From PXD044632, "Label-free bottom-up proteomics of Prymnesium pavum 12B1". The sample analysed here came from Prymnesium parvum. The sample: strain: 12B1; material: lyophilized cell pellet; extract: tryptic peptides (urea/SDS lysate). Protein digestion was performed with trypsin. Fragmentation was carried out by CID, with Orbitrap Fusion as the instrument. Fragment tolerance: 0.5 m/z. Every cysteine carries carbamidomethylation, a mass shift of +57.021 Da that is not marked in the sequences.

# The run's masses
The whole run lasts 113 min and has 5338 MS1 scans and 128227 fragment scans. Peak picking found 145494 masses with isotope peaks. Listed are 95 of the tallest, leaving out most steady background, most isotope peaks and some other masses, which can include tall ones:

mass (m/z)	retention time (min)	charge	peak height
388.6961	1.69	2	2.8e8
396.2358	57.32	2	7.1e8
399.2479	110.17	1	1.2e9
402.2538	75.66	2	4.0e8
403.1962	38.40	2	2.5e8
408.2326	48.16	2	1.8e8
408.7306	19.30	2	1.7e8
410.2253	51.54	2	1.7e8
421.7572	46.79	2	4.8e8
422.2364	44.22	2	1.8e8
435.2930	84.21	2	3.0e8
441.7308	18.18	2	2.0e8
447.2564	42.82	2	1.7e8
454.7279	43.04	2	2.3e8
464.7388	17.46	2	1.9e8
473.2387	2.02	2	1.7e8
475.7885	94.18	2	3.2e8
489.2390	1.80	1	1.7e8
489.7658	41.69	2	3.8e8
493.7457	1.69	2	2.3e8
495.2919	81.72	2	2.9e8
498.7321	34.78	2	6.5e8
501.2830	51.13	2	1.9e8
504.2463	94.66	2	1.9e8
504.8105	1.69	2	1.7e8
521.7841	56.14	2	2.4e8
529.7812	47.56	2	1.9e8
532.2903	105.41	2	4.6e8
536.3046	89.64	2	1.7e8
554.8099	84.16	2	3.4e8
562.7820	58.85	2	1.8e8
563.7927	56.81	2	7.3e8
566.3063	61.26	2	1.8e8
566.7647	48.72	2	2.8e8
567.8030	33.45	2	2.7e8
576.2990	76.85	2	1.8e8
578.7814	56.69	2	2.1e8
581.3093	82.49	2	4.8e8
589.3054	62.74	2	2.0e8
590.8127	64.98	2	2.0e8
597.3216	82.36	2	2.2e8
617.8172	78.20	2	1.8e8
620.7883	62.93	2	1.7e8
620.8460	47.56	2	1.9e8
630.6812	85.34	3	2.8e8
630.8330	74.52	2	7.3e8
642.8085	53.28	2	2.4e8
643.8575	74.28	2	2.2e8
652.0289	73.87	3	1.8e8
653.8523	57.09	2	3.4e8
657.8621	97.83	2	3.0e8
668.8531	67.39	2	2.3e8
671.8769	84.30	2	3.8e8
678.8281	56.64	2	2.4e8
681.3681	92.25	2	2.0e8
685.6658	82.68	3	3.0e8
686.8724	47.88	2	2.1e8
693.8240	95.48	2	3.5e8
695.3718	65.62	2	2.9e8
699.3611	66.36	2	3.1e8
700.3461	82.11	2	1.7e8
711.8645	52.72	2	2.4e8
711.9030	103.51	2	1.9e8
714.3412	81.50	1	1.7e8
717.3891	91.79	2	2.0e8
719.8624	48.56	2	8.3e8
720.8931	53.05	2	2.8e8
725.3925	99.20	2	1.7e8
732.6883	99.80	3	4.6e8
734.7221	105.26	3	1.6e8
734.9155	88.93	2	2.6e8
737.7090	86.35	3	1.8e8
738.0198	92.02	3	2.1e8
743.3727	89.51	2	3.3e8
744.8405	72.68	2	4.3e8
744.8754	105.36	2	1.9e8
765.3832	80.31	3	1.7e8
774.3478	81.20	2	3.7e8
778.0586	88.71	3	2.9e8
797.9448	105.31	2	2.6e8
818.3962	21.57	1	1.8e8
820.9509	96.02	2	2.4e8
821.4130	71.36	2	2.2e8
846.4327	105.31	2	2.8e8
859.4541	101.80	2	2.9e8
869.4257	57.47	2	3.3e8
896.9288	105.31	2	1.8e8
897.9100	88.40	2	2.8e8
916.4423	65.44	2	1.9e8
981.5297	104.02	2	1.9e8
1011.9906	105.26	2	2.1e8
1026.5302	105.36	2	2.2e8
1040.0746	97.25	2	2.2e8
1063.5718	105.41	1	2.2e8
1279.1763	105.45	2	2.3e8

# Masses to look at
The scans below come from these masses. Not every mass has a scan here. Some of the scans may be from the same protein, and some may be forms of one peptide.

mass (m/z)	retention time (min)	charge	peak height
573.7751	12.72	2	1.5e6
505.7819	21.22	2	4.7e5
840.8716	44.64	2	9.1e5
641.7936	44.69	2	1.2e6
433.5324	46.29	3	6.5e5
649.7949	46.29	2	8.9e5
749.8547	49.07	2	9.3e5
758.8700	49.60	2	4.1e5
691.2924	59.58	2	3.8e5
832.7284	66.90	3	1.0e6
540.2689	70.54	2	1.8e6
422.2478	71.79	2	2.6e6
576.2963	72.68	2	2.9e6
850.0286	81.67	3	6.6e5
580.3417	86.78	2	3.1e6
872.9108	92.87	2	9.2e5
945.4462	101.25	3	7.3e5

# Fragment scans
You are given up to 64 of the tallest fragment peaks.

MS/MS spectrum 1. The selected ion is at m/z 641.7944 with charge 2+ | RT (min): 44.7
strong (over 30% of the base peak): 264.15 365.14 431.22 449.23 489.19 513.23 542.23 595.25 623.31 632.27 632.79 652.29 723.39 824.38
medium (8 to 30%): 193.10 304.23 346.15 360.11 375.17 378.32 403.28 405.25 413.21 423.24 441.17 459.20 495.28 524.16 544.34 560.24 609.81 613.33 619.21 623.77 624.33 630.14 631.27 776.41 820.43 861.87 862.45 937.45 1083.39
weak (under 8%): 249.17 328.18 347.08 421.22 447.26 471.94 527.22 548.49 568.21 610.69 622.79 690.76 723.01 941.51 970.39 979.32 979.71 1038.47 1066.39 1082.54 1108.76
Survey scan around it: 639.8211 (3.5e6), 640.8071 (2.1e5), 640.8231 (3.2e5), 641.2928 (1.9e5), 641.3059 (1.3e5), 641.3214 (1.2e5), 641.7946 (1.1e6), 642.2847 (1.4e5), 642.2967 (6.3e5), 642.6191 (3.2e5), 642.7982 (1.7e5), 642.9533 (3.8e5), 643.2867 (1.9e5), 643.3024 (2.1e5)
Proposed sequence: ESELTAYNAER (secure, 99%)
Protein: PDZ domain-containing protein (AB1Y20_016036, A0AB34K2R7)
Assignments: y2 (304.23); y3 (375.17); y4 (489.19); y5 (652.29); y6 (723.39); y7 (824.38); y8 (937.45); y9 (1066.39); b3 (346.15); b4 (459.20); b5 (560.24); b6 (631.27); b9 (979.32); y10-H2O++ (568.21); b3-H2O (328.18); b4-H2O (441.17); b5-H2O (542.23); b6-H2O (613.33); b7-H2O (776.41); a4 (431.22); precursor-H2O++ (632.79)

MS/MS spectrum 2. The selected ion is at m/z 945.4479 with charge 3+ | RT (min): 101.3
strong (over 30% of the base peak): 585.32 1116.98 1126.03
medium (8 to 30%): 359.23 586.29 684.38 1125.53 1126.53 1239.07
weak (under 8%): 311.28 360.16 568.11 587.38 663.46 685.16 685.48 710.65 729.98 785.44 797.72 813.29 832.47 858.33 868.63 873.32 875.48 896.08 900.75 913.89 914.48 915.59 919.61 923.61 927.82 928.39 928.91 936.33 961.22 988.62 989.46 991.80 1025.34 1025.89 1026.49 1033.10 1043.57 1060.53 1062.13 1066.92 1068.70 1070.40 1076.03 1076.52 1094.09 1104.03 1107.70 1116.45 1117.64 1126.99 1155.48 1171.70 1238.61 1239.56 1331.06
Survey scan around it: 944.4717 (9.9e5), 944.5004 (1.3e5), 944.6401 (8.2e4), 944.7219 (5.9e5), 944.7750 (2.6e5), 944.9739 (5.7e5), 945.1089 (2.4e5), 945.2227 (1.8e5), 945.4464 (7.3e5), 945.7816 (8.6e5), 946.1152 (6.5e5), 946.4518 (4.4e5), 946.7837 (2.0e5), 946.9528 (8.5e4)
Proposed sequence: LGEVEAAKEEYEAMLQEETVPEPSR (probable, 90%)
Protein: PDZ domain-containing protein (AB1Y20_016036, A0AB34K2R7)
Assignments: y3 (359.23); y5 (585.32); y6 (684.38); y7 (785.44); y8 (914.48); y10 (1171.70); b15++ (832.47); b17++ (961.22); b19++ (1076.03); b20++ (1125.53); b22++ (1239.07); y9-NH3 (1026.49); b20-H2O++ (1116.45); y3 iso1 (360.16); y5 iso1 (586.29); y8 iso1 (915.59)

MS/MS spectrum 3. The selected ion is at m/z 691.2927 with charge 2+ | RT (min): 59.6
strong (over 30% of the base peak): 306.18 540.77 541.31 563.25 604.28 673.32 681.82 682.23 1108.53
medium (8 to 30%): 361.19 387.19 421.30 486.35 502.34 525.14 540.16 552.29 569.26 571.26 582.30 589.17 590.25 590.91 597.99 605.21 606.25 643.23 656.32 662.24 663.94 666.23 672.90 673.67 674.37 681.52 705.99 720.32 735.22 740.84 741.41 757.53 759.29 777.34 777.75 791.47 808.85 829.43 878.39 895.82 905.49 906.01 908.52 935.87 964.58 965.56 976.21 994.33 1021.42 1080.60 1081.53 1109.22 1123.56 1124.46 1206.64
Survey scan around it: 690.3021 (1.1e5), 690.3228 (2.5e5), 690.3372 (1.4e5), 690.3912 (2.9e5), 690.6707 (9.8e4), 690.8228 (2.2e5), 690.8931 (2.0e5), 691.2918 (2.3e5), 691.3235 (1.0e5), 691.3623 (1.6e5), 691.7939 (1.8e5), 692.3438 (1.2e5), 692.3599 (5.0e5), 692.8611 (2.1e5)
Proposed sequence: SSVSDEDVDSWR (secure, 99%)
Protein: Non-specific serine/threonine protein kinase (AB1Y20_010389, A0AB34IQY6)
Assignments: y4 (563.25); y5 (662.24); y6 (777.34); y9 (1108.53); y10++ (604.28); b7 (720.32); y6-H2O (759.29); y2 or b4 (361.19); y8 or b10 (1021.42); precursor-H2O++ (682.23)

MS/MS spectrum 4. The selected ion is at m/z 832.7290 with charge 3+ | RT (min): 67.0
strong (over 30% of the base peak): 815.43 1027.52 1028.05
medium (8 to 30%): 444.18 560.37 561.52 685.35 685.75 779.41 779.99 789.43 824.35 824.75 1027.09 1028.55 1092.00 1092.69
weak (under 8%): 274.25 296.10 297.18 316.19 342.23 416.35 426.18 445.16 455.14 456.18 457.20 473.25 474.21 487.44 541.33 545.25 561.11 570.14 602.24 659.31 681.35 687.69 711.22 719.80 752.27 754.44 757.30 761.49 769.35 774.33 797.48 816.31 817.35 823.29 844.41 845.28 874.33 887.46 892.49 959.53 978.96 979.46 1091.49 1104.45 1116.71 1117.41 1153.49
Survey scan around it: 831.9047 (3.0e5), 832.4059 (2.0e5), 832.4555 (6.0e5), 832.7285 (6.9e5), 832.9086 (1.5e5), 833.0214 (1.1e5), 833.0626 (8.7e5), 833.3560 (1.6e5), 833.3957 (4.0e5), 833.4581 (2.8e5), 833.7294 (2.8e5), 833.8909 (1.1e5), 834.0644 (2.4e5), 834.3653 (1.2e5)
Proposed sequence: AGGEEPPLAQGDEKGTDEIDAAAVR (secure, 99%)
Protein: PDZ domain-containing protein (AB1Y20_016036, A0AB34K2R7)
Assignments: y2 (274.25); y5 (487.44); y8 (844.41); y9 (959.53); y20++ (1027.09); y20+++ (685.35); y21++ (1092.00); b5 (444.18); b6 (541.33); b4-H2O (297.18)

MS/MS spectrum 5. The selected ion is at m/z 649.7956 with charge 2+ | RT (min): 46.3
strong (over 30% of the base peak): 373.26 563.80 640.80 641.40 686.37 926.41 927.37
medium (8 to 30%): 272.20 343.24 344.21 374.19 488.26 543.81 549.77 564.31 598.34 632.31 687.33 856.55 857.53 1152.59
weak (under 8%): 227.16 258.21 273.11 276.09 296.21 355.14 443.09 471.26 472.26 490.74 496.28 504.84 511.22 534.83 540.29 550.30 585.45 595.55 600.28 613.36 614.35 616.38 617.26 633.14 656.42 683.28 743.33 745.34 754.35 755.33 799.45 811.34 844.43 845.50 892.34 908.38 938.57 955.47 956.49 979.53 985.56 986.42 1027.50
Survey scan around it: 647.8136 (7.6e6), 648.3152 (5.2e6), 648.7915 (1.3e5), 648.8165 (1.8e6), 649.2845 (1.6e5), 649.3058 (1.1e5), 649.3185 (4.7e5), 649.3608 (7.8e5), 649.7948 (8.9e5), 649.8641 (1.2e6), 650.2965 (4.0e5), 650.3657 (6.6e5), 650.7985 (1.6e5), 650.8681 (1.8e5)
Proposed sequence: GDFSFEKDPEK (secure, 99%)
Protein: Uncharacterized protein (AB1Y20_004056, A0AB34J8V3)
Assignments: y2 (276.09); y3 (373.26); y4 (488.26); y5 (616.38); y6 (745.34); y8 (979.53); y9++ (563.80); b6 (683.28); b7 (811.34); b8 (926.41); b10 (1152.59); y2-H2O (258.21); y3-H2O (355.14); y4-NH3 (471.26); y5-H2O (598.34); b8-H2O (908.38); precursor-H2O++ (640.80); y3 iso1 (374.19); b8 iso1 (927.37)

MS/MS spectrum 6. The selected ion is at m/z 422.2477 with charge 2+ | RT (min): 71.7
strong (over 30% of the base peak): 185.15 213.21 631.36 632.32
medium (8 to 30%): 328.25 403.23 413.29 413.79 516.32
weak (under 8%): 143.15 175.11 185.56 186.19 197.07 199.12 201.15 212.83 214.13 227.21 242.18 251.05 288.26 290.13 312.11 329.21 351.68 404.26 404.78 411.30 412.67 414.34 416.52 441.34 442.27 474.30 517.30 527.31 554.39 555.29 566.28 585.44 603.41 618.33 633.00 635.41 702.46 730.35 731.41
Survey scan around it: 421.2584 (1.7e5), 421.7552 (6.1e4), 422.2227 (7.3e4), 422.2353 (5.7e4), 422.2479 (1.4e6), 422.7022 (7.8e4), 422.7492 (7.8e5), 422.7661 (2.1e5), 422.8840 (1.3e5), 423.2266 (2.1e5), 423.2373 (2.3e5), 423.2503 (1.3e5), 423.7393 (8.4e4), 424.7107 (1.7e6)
Proposed sequence: LVDLLDR (probable, 85%); or VIDLLDR (outside chance, 5%)
Protein: RNA helicase (AB1Y20_016696, A0AB34IAX0)
Assignments (top candidate): y1 (175.11); y2 (290.13); y3 (403.23); y4 (516.32); y5 (631.36); y6 (730.35); b2 (213.21); b3 (328.25); b4 (441.34); b5 (554.39); a2 (185.15); y3 iso1 (404.26); b4 iso1 (442.27); y4 iso1 (517.30); b5 iso1 (555.29); y5 iso1 (632.32); y6 iso1 (731.41)

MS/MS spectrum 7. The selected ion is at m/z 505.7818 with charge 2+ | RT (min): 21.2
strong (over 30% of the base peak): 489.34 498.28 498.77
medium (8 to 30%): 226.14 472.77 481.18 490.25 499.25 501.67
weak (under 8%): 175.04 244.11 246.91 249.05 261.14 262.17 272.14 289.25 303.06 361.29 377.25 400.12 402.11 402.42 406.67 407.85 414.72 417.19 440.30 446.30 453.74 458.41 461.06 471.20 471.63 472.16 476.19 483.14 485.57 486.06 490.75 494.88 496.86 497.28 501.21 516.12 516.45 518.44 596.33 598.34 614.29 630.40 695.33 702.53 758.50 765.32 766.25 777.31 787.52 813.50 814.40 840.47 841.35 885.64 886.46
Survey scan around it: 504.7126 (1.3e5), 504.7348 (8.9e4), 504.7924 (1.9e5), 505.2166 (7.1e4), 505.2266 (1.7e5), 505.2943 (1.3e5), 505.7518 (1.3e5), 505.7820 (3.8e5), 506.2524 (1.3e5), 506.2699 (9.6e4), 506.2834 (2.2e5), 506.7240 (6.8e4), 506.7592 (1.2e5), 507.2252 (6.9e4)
Proposed sequence: unassigned

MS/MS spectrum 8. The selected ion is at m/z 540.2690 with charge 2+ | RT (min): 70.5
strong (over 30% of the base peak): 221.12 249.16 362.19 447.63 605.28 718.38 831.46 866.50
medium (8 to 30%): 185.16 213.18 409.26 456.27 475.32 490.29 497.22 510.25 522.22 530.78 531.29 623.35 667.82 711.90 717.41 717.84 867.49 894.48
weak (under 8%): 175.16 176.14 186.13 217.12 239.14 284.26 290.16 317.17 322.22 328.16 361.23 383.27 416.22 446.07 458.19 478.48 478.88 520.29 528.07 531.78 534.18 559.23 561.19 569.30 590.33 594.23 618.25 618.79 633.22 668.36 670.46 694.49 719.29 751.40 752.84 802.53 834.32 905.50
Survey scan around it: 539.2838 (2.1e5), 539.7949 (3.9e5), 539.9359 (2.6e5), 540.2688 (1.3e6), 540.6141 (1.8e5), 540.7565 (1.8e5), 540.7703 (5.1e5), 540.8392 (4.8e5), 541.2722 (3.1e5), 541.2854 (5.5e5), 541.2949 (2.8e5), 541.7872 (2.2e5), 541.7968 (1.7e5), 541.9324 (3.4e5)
Proposed sequence: TFILDEADR (secure, 99%)
Protein: RNA helicase (AB1Y20_016696, A0AB34IAX0)
Assignments: y1 (175.16); y2 (290.16); y3 (361.23); y4 (490.29); y5 (605.28); y6 (718.38); y7 (831.46); y7++ (416.22); b2 (249.16); b3 (362.19); b4 (475.32); b5 (590.33); b8 (905.50); a2 (221.12); precursor-H2O++ (531.29)

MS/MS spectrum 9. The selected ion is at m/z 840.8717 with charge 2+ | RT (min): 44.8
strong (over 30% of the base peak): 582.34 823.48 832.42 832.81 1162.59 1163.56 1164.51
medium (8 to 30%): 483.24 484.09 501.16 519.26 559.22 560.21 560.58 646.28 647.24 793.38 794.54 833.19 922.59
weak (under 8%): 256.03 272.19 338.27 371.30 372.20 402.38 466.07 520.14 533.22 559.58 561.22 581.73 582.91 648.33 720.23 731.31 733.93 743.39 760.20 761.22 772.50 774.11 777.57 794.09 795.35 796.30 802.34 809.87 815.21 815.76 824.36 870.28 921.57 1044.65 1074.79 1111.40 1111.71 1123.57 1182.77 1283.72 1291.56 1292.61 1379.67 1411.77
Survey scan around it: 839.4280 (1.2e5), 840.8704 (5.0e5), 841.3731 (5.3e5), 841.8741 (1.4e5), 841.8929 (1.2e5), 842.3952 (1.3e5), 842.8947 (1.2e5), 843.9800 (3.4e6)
Proposed sequence: QSSSEPGSQFSPEASR (probable, 90%)
Protein: PDZ domain-containing protein (AB1Y20_016036, A0AB34K2R7)
Assignments: y5 (559.22); y6 (646.28); y7 (793.38); y8 (921.57); y11 (1162.59); y12 (1291.56); b5 (519.26); b8 (760.20); b4-H2O (372.20); b5-H2O (501.16); b8-NH3 (743.39); b9-H2O (870.28); precursor-NH3++ (832.81); b5 iso1 (520.14)

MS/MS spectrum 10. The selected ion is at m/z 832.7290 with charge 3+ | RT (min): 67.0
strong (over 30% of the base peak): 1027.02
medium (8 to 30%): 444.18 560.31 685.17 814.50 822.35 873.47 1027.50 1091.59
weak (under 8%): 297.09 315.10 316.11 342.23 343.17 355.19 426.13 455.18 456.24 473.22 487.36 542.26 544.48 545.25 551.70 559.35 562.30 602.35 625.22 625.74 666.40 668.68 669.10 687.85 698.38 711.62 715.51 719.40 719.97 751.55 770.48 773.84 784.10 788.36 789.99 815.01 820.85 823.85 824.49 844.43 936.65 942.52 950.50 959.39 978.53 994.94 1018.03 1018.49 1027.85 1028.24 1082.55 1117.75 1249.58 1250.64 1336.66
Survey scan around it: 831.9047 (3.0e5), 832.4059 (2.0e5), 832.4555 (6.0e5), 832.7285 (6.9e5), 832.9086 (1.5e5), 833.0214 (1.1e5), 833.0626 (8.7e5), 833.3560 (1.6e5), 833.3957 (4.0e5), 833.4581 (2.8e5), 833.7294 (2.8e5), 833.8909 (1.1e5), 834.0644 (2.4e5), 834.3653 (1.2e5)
The same precursor as scan 4 and at about the same time. Recurring here: that scan's b5, y5, y8, y9, y20++, y20+++ and y21++.
Proposed sequence: AGGEEPPLAQGDEKGTDEIDAAAVR (secure, 99%)
Protein: PDZ domain-containing protein (AB1Y20_016036, A0AB34K2R7)
Assignments: y5 (487.36); y6 (602.35); y7 (715.51); y8 (844.43); y9 (959.39); y13++ (687.85); y15++ (773.84); y17++ (873.47); y19++ (978.53); y20++ (1027.02); y20+++ (685.17); y21++ (1091.59); b4 (315.10); b5 (444.18); b8 (751.55); b9 (822.35); b10 (950.50); y7-NH3 (698.38); b4-H2O (297.09); b5-H2O (426.13)

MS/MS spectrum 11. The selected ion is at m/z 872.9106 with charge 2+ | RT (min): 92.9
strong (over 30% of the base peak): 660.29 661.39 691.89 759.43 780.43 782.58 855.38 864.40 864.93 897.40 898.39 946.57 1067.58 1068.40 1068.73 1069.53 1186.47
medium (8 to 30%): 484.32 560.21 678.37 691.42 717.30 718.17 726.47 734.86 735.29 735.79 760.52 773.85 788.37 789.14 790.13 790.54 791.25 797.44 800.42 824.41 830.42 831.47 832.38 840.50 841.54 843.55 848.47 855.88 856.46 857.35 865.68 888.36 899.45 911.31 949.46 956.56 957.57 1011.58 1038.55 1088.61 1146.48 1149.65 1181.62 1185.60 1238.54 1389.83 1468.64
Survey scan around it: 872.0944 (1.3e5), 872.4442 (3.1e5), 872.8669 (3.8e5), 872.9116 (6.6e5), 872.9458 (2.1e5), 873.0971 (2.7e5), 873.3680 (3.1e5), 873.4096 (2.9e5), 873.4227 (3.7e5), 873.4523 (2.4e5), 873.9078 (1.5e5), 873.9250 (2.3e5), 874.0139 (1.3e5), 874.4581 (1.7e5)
Proposed sequence: GETGYGIGLGSDNFVMK (probable, 90%)
Protein: PDZ domain-containing protein (AB1Y20_016036, A0AB34K2R7)
Assignments: y7 (840.50); y8 (897.40); y10 (1067.58); b7 (678.37); b8 (735.29); b9 (848.47); b7-H2O (660.29); b8-H2O (717.30); b9-H2O (830.42); b9-H2O iso1 (831.47); y10 iso1 (1068.40)

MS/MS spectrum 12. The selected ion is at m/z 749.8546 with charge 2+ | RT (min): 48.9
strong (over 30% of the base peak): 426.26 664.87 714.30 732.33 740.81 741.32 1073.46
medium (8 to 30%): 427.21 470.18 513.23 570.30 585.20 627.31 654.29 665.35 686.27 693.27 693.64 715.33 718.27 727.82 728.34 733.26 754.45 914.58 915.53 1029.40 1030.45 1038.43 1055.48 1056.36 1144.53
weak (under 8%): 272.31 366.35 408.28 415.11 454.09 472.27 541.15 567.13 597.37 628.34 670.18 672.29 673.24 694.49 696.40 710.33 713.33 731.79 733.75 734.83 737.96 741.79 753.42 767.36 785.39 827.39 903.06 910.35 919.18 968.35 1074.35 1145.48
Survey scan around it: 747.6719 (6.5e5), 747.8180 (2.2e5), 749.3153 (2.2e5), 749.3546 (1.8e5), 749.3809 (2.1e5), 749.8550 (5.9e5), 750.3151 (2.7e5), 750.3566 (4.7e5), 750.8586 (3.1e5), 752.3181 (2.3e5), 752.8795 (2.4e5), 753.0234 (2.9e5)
Proposed sequence: IGPSDDSISGGSPPGR (secure, 99%)
Protein: PDZ domain-containing protein (AB1Y20_016036, A0AB34K2R7)
Assignments: y4 (426.26); y5 (513.23); y6 (570.30); y7 (627.31); y8 (714.30); y9 (827.39); y10 (914.58); y11 (1029.40); y12 (1144.53); y14++ (664.87); y15++ (693.64); b5 (470.18); b6 (585.20); b7 (672.29); b8 (785.39); b12 (1073.46); y4-H2O (408.28); y8-H2O (696.40); b6-H2O (567.13); b7-H2O (654.29); b8-H2O (767.36); b11-H2O (968.35); b12-H2O (1055.48); precursor-H2O++ (740.81); y4 iso1 (427.21); y7 iso1 (628.34); y8 iso1 (715.33); y10 iso1 (915.53); y11 iso1 (1030.45); b12-H2O iso1 (1056.36); b12 iso1 (1074.35); y12 iso1 (1145.48)

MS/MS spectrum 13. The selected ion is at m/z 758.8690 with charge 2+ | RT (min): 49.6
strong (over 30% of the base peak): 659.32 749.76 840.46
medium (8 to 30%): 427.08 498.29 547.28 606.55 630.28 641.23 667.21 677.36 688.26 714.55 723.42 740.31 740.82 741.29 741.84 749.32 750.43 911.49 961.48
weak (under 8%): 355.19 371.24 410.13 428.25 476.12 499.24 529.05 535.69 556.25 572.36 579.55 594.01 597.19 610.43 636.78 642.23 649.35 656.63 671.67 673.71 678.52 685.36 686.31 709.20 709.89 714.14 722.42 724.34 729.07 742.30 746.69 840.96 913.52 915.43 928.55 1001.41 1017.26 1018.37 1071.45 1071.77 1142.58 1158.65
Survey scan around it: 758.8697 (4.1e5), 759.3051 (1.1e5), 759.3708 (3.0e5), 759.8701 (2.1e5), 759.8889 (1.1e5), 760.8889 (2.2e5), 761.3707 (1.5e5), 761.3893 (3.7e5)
Proposed sequence: GLSTSCAPPVATAER (secure, 99%)
Protein: Non-specific serine/threonine protein kinase (AB1Y20_010389, A0AB34IQY6)
Assignments: y4 (476.12); y5 (547.28); y8 (840.46); y9 (911.49); y10 (1071.45); y11 (1158.65); y12++ (630.28); b7 (677.36); b12 (1142.58); b7-H2O (659.32); precursor-H2O++ (749.76); b7 iso1 (678.52)

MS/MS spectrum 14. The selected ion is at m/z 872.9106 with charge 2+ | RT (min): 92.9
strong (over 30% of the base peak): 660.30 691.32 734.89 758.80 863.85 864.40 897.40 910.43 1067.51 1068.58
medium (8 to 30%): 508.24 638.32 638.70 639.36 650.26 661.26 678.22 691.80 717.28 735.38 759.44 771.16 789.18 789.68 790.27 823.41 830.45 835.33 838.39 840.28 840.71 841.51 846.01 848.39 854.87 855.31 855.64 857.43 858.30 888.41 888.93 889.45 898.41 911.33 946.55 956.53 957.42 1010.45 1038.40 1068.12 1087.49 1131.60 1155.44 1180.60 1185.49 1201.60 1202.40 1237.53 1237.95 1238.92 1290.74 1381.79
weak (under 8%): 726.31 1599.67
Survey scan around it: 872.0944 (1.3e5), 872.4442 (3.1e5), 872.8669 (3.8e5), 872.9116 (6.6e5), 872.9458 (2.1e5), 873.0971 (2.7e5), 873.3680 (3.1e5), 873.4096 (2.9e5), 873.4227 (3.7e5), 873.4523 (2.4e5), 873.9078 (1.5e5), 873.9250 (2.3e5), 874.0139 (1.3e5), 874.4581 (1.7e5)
The same precursor as scan 11 and at about the same time. Shared peaks include scan 11's b7, b8, b9, y7, y8 and y10.
Proposed sequence: GETGYGIGLGSDNFVMK (probable, 90%)
Protein: PDZ domain-containing protein (AB1Y20_016036, A0AB34K2R7)
Assignments: y5 (638.32); y7 (840.28); y8 (897.40); y9 (1010.45); y10 (1067.51); y11 (1180.60); y12 (1237.53); b5 (508.24); b7 (678.22); b8 (735.38); b9 (848.39); y7-NH3 (823.41); b7-H2O (660.30); b8-H2O (717.28); b9-H2O (830.45); a7 (650.26); precursor-H2O++ (863.85); b7-H2O iso1 (661.26); y8 iso1 (898.41)

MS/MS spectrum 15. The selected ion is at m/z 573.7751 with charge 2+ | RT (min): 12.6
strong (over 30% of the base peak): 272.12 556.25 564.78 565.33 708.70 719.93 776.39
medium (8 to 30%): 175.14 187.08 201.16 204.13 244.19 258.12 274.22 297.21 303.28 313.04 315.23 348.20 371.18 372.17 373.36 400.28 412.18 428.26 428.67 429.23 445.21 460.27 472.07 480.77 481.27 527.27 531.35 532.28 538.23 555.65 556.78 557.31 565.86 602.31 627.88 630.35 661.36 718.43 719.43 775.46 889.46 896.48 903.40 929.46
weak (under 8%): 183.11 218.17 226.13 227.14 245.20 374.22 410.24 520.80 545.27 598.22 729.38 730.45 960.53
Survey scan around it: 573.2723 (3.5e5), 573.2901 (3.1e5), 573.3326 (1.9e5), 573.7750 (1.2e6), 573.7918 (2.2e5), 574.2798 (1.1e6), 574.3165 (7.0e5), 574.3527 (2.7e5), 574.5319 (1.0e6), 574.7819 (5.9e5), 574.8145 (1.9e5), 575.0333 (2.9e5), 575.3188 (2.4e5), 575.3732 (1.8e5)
Proposed sequence: GEANGGSNSVVR (secure, 99%)
Protein: PDZ domain-containing protein (AB1Y20_016036, A0AB34K2R7)
Assignments: y1 (175.14); y2 (274.22); y4 (460.27); y6 (661.36); y7 (718.43); y8 (775.46); y9 (889.46); y9++ (445.21); y10 (960.53); y10++ (480.77); b2 (187.08); b3 (258.12); b5-NH3 (412.18); b7-NH3 or y5-H2O (556.25); precursor-H2O++ (564.78)

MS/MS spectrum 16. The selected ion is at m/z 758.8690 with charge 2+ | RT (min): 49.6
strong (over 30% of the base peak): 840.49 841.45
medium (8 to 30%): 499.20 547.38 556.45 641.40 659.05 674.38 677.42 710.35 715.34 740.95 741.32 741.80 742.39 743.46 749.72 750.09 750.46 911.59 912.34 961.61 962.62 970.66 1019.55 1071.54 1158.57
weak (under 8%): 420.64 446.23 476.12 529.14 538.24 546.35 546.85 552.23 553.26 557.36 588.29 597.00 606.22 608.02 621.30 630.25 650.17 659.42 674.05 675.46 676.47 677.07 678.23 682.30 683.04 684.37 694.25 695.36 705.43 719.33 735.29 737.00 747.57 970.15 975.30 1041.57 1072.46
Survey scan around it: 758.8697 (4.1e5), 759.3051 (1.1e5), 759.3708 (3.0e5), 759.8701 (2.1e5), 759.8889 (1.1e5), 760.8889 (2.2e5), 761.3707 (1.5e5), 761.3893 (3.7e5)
Same precursor as scan 13 and at about the same time. The peaks in common include that scan's b7, y5, y8, y9, y10 and y11.
Proposed sequence: GLSTSCAPPVATAER (secure, 99%)
Protein: Non-specific serine/threonine protein kinase (AB1Y20_010389, A0AB34IQY6)
Assignments: y5 (547.38); y7 (743.46); y8 (840.49); y9 (911.59); y10 (1071.54); y11 (1158.57); y13++ (674.05); b5 (446.23); b7 (677.42); b10 (970.66); b11 (1041.57); b6-H2O (588.29); b7-H2O (659.42); precursor-H2O++ (750.09); b7 iso1 (678.23); y8 iso1 (841.45); y10 iso1 (1072.46)

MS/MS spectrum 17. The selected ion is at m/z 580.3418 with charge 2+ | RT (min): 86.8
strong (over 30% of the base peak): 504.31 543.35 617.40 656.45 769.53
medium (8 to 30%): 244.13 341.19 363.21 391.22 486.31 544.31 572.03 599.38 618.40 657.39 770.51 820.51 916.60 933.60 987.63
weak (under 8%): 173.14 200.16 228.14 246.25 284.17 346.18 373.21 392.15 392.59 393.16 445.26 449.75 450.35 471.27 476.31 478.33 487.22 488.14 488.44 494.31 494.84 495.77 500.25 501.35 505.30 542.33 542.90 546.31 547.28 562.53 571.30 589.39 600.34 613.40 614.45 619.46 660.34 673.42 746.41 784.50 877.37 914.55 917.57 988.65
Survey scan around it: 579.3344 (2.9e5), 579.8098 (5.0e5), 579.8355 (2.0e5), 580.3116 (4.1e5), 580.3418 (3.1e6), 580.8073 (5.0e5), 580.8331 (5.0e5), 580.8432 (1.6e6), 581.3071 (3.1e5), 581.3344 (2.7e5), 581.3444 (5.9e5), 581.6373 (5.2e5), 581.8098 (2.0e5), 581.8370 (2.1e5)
Proposed sequence: TAAFLLPTVAR (secure, 99%)
Protein: RNA helicase (AB1Y20_016696, A0AB34IAX0)
Assignments: y2 (246.25); y5 (543.35); y6 (656.45); y7 (769.53); y8 (916.60); y9 (987.63); y9++ (494.31); b2 (173.14); b3 (244.13); b4 (391.22); b5 (504.31); b6 (617.40); b9 (914.55); y2-H2O (228.14); b4-H2O (373.21); b5-H2O (486.31); b6-H2O (599.38); a4 (363.21); a5 (476.31); a6 (589.39); b4 iso1 (392.15); b5-H2O iso1 (487.22); b5 iso1 (505.30); y5 iso1 (544.31); b6-H2O iso1 (600.34); b6 iso1 (618.40); y6 iso1 (657.39); y7 iso1 (770.51); y8 iso1 (917.57); y9 iso1 (988.65)

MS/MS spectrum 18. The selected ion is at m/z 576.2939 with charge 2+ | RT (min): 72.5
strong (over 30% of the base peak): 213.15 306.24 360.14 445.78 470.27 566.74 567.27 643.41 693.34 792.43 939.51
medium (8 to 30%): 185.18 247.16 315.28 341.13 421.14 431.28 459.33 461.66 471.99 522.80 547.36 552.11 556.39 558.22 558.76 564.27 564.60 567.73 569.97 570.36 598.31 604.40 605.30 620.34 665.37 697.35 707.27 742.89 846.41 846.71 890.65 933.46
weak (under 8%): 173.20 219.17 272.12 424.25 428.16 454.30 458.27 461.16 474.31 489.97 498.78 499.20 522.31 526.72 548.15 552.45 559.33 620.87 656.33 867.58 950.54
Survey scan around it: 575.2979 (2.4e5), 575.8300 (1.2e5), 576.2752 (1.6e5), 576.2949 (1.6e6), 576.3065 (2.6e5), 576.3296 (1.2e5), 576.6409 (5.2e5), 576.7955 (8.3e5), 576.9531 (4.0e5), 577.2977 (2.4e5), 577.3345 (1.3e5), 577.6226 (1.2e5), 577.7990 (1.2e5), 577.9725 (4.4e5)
Proposed sequence: VLFVNGTDMR (secure, 99%)
Protein: PDZ domain-containing protein (AB1Y20_016036, A0AB34K2R7)
Assignments: y2 (306.24); y3 (421.14); y4 (522.31); y6 (693.34); y7 (792.43); y8 (939.51); y8++ (470.27); y9++ (526.72); b2 (213.15); b3 (360.14); b4 (459.33); b8 (846.41); b5-NH3 (556.39); a2 (185.18); a4 (431.28); precursor-H2O++ (567.27)

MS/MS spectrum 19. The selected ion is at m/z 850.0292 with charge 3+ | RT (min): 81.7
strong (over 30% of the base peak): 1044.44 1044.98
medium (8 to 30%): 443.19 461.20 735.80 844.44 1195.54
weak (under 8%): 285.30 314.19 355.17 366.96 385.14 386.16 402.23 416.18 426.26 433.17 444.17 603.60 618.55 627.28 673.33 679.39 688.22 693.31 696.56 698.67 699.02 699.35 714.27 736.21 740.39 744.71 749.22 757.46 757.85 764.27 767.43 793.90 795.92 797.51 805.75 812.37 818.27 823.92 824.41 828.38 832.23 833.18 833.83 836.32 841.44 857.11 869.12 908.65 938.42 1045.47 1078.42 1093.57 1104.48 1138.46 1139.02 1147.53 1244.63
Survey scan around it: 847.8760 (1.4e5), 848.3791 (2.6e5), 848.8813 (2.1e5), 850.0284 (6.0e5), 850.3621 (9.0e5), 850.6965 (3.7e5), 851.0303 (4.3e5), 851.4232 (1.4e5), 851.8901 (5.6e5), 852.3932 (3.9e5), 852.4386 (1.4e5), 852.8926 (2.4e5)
Proposed sequence: ASGGGMPDYGGKPPEGMDPQEWER (probable, 90%)
Protein: Uncharacterized protein (AB1Y20_004056, A0AB34J8V3)
Assignments: y6 (844.44); y9 (1147.53); y12++ (735.80); y14++ (828.38); y15++ (857.11); y16++ (938.42); y18++ (1044.44); y20++ (1138.46); y22++ (1195.54); b6 (461.20); b8 (673.33); b9 (836.32); b12 (1078.42); b6-H2O (443.19); b6-H2O iso1 (444.17)

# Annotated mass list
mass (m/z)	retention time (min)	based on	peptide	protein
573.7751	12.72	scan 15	GEANGGSNSVVR	PDZ domain-containing protein (A0AB34K2R7)
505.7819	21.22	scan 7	no label	-
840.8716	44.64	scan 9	QSSSEPGSQFSPEASR	PDZ domain-containing protein (A0AB34K2R7)
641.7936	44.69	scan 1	ESELTAYNAER	PDZ domain-containing protein (A0AB34K2R7)
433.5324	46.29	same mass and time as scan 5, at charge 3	GDFSFEKDPEK	Uncharacterized protein (A0AB34J8V3)
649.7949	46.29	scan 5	GDFSFEKDPEK	Uncharacterized protein (A0AB34J8V3)
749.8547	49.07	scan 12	IGPSDDSISGGSPPGR	PDZ domain-containing protein (A0AB34K2R7)
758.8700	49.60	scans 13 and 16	GLSTSCAPPVATAER	Non-specific serine/threonine protein kinase (A0AB34IQY6)
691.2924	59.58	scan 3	SSVSDEDVDSWR	Non-specific serine/threonine protein kinase (A0AB34IQY6)
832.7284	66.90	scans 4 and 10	AGGEEPPLAQGDEKGTDEIDAAAVR	PDZ domain-containing protein (A0AB34K2R7)
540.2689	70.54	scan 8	TFILDEADR	RNA helicase (A0AB34IAX0)
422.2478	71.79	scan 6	LVDLLDR	RNA helicase (A0AB34IAX0)
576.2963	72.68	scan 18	VLFVNGTDMR	PDZ domain-containing protein (A0AB34K2R7)
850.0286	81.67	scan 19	ASGGGMPDYGGKPPEGMDPQEWER	Uncharacterized protein (A0AB34J8V3)
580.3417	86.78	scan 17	TAAFLLPTVAR	RNA helicase (A0AB34IAX0)
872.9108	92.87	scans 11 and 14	GETGYGIGLGSDNFVMK	PDZ domain-containing protein (A0AB34K2R7)
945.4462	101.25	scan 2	LGEVEAAKEEYEAMLQEETVPEPSR	PDZ domain-containing protein (A0AB34K2R7)

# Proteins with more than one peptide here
- Scans 1, 2, 4, 9, 10, 11, 12, 14, 15 and 18: 8 peptides of PDZ domain-containing protein (AB1Y20_016036, A0AB34K2R7). These scans cover residues 21-37, 262-271, 483-507, 614-638, 656-667, 681-712 and 729-739 of its 867 residues.
- Scans 3, 13 and 16: 2 peptides of Non-specific serine/threonine protein kinase (AB1Y20_010389, A0AB34IQY6). These scans cover residues 12-26 and 339-350 of its 376 residues.
- Scans 5 and 19: 2 peptides of Uncharacterized protein (AB1Y20_004056, A0AB34J8V3). These scans cover residues 84-107 and 114-124 of its 189 residues.
- Scans 6, 8 and 17: 3 peptides of RNA helicase (AB1Y20_016696, A0AB34IAX0). These scans cover residues 352-362, 438-444 and 454-462 of its 767 residues.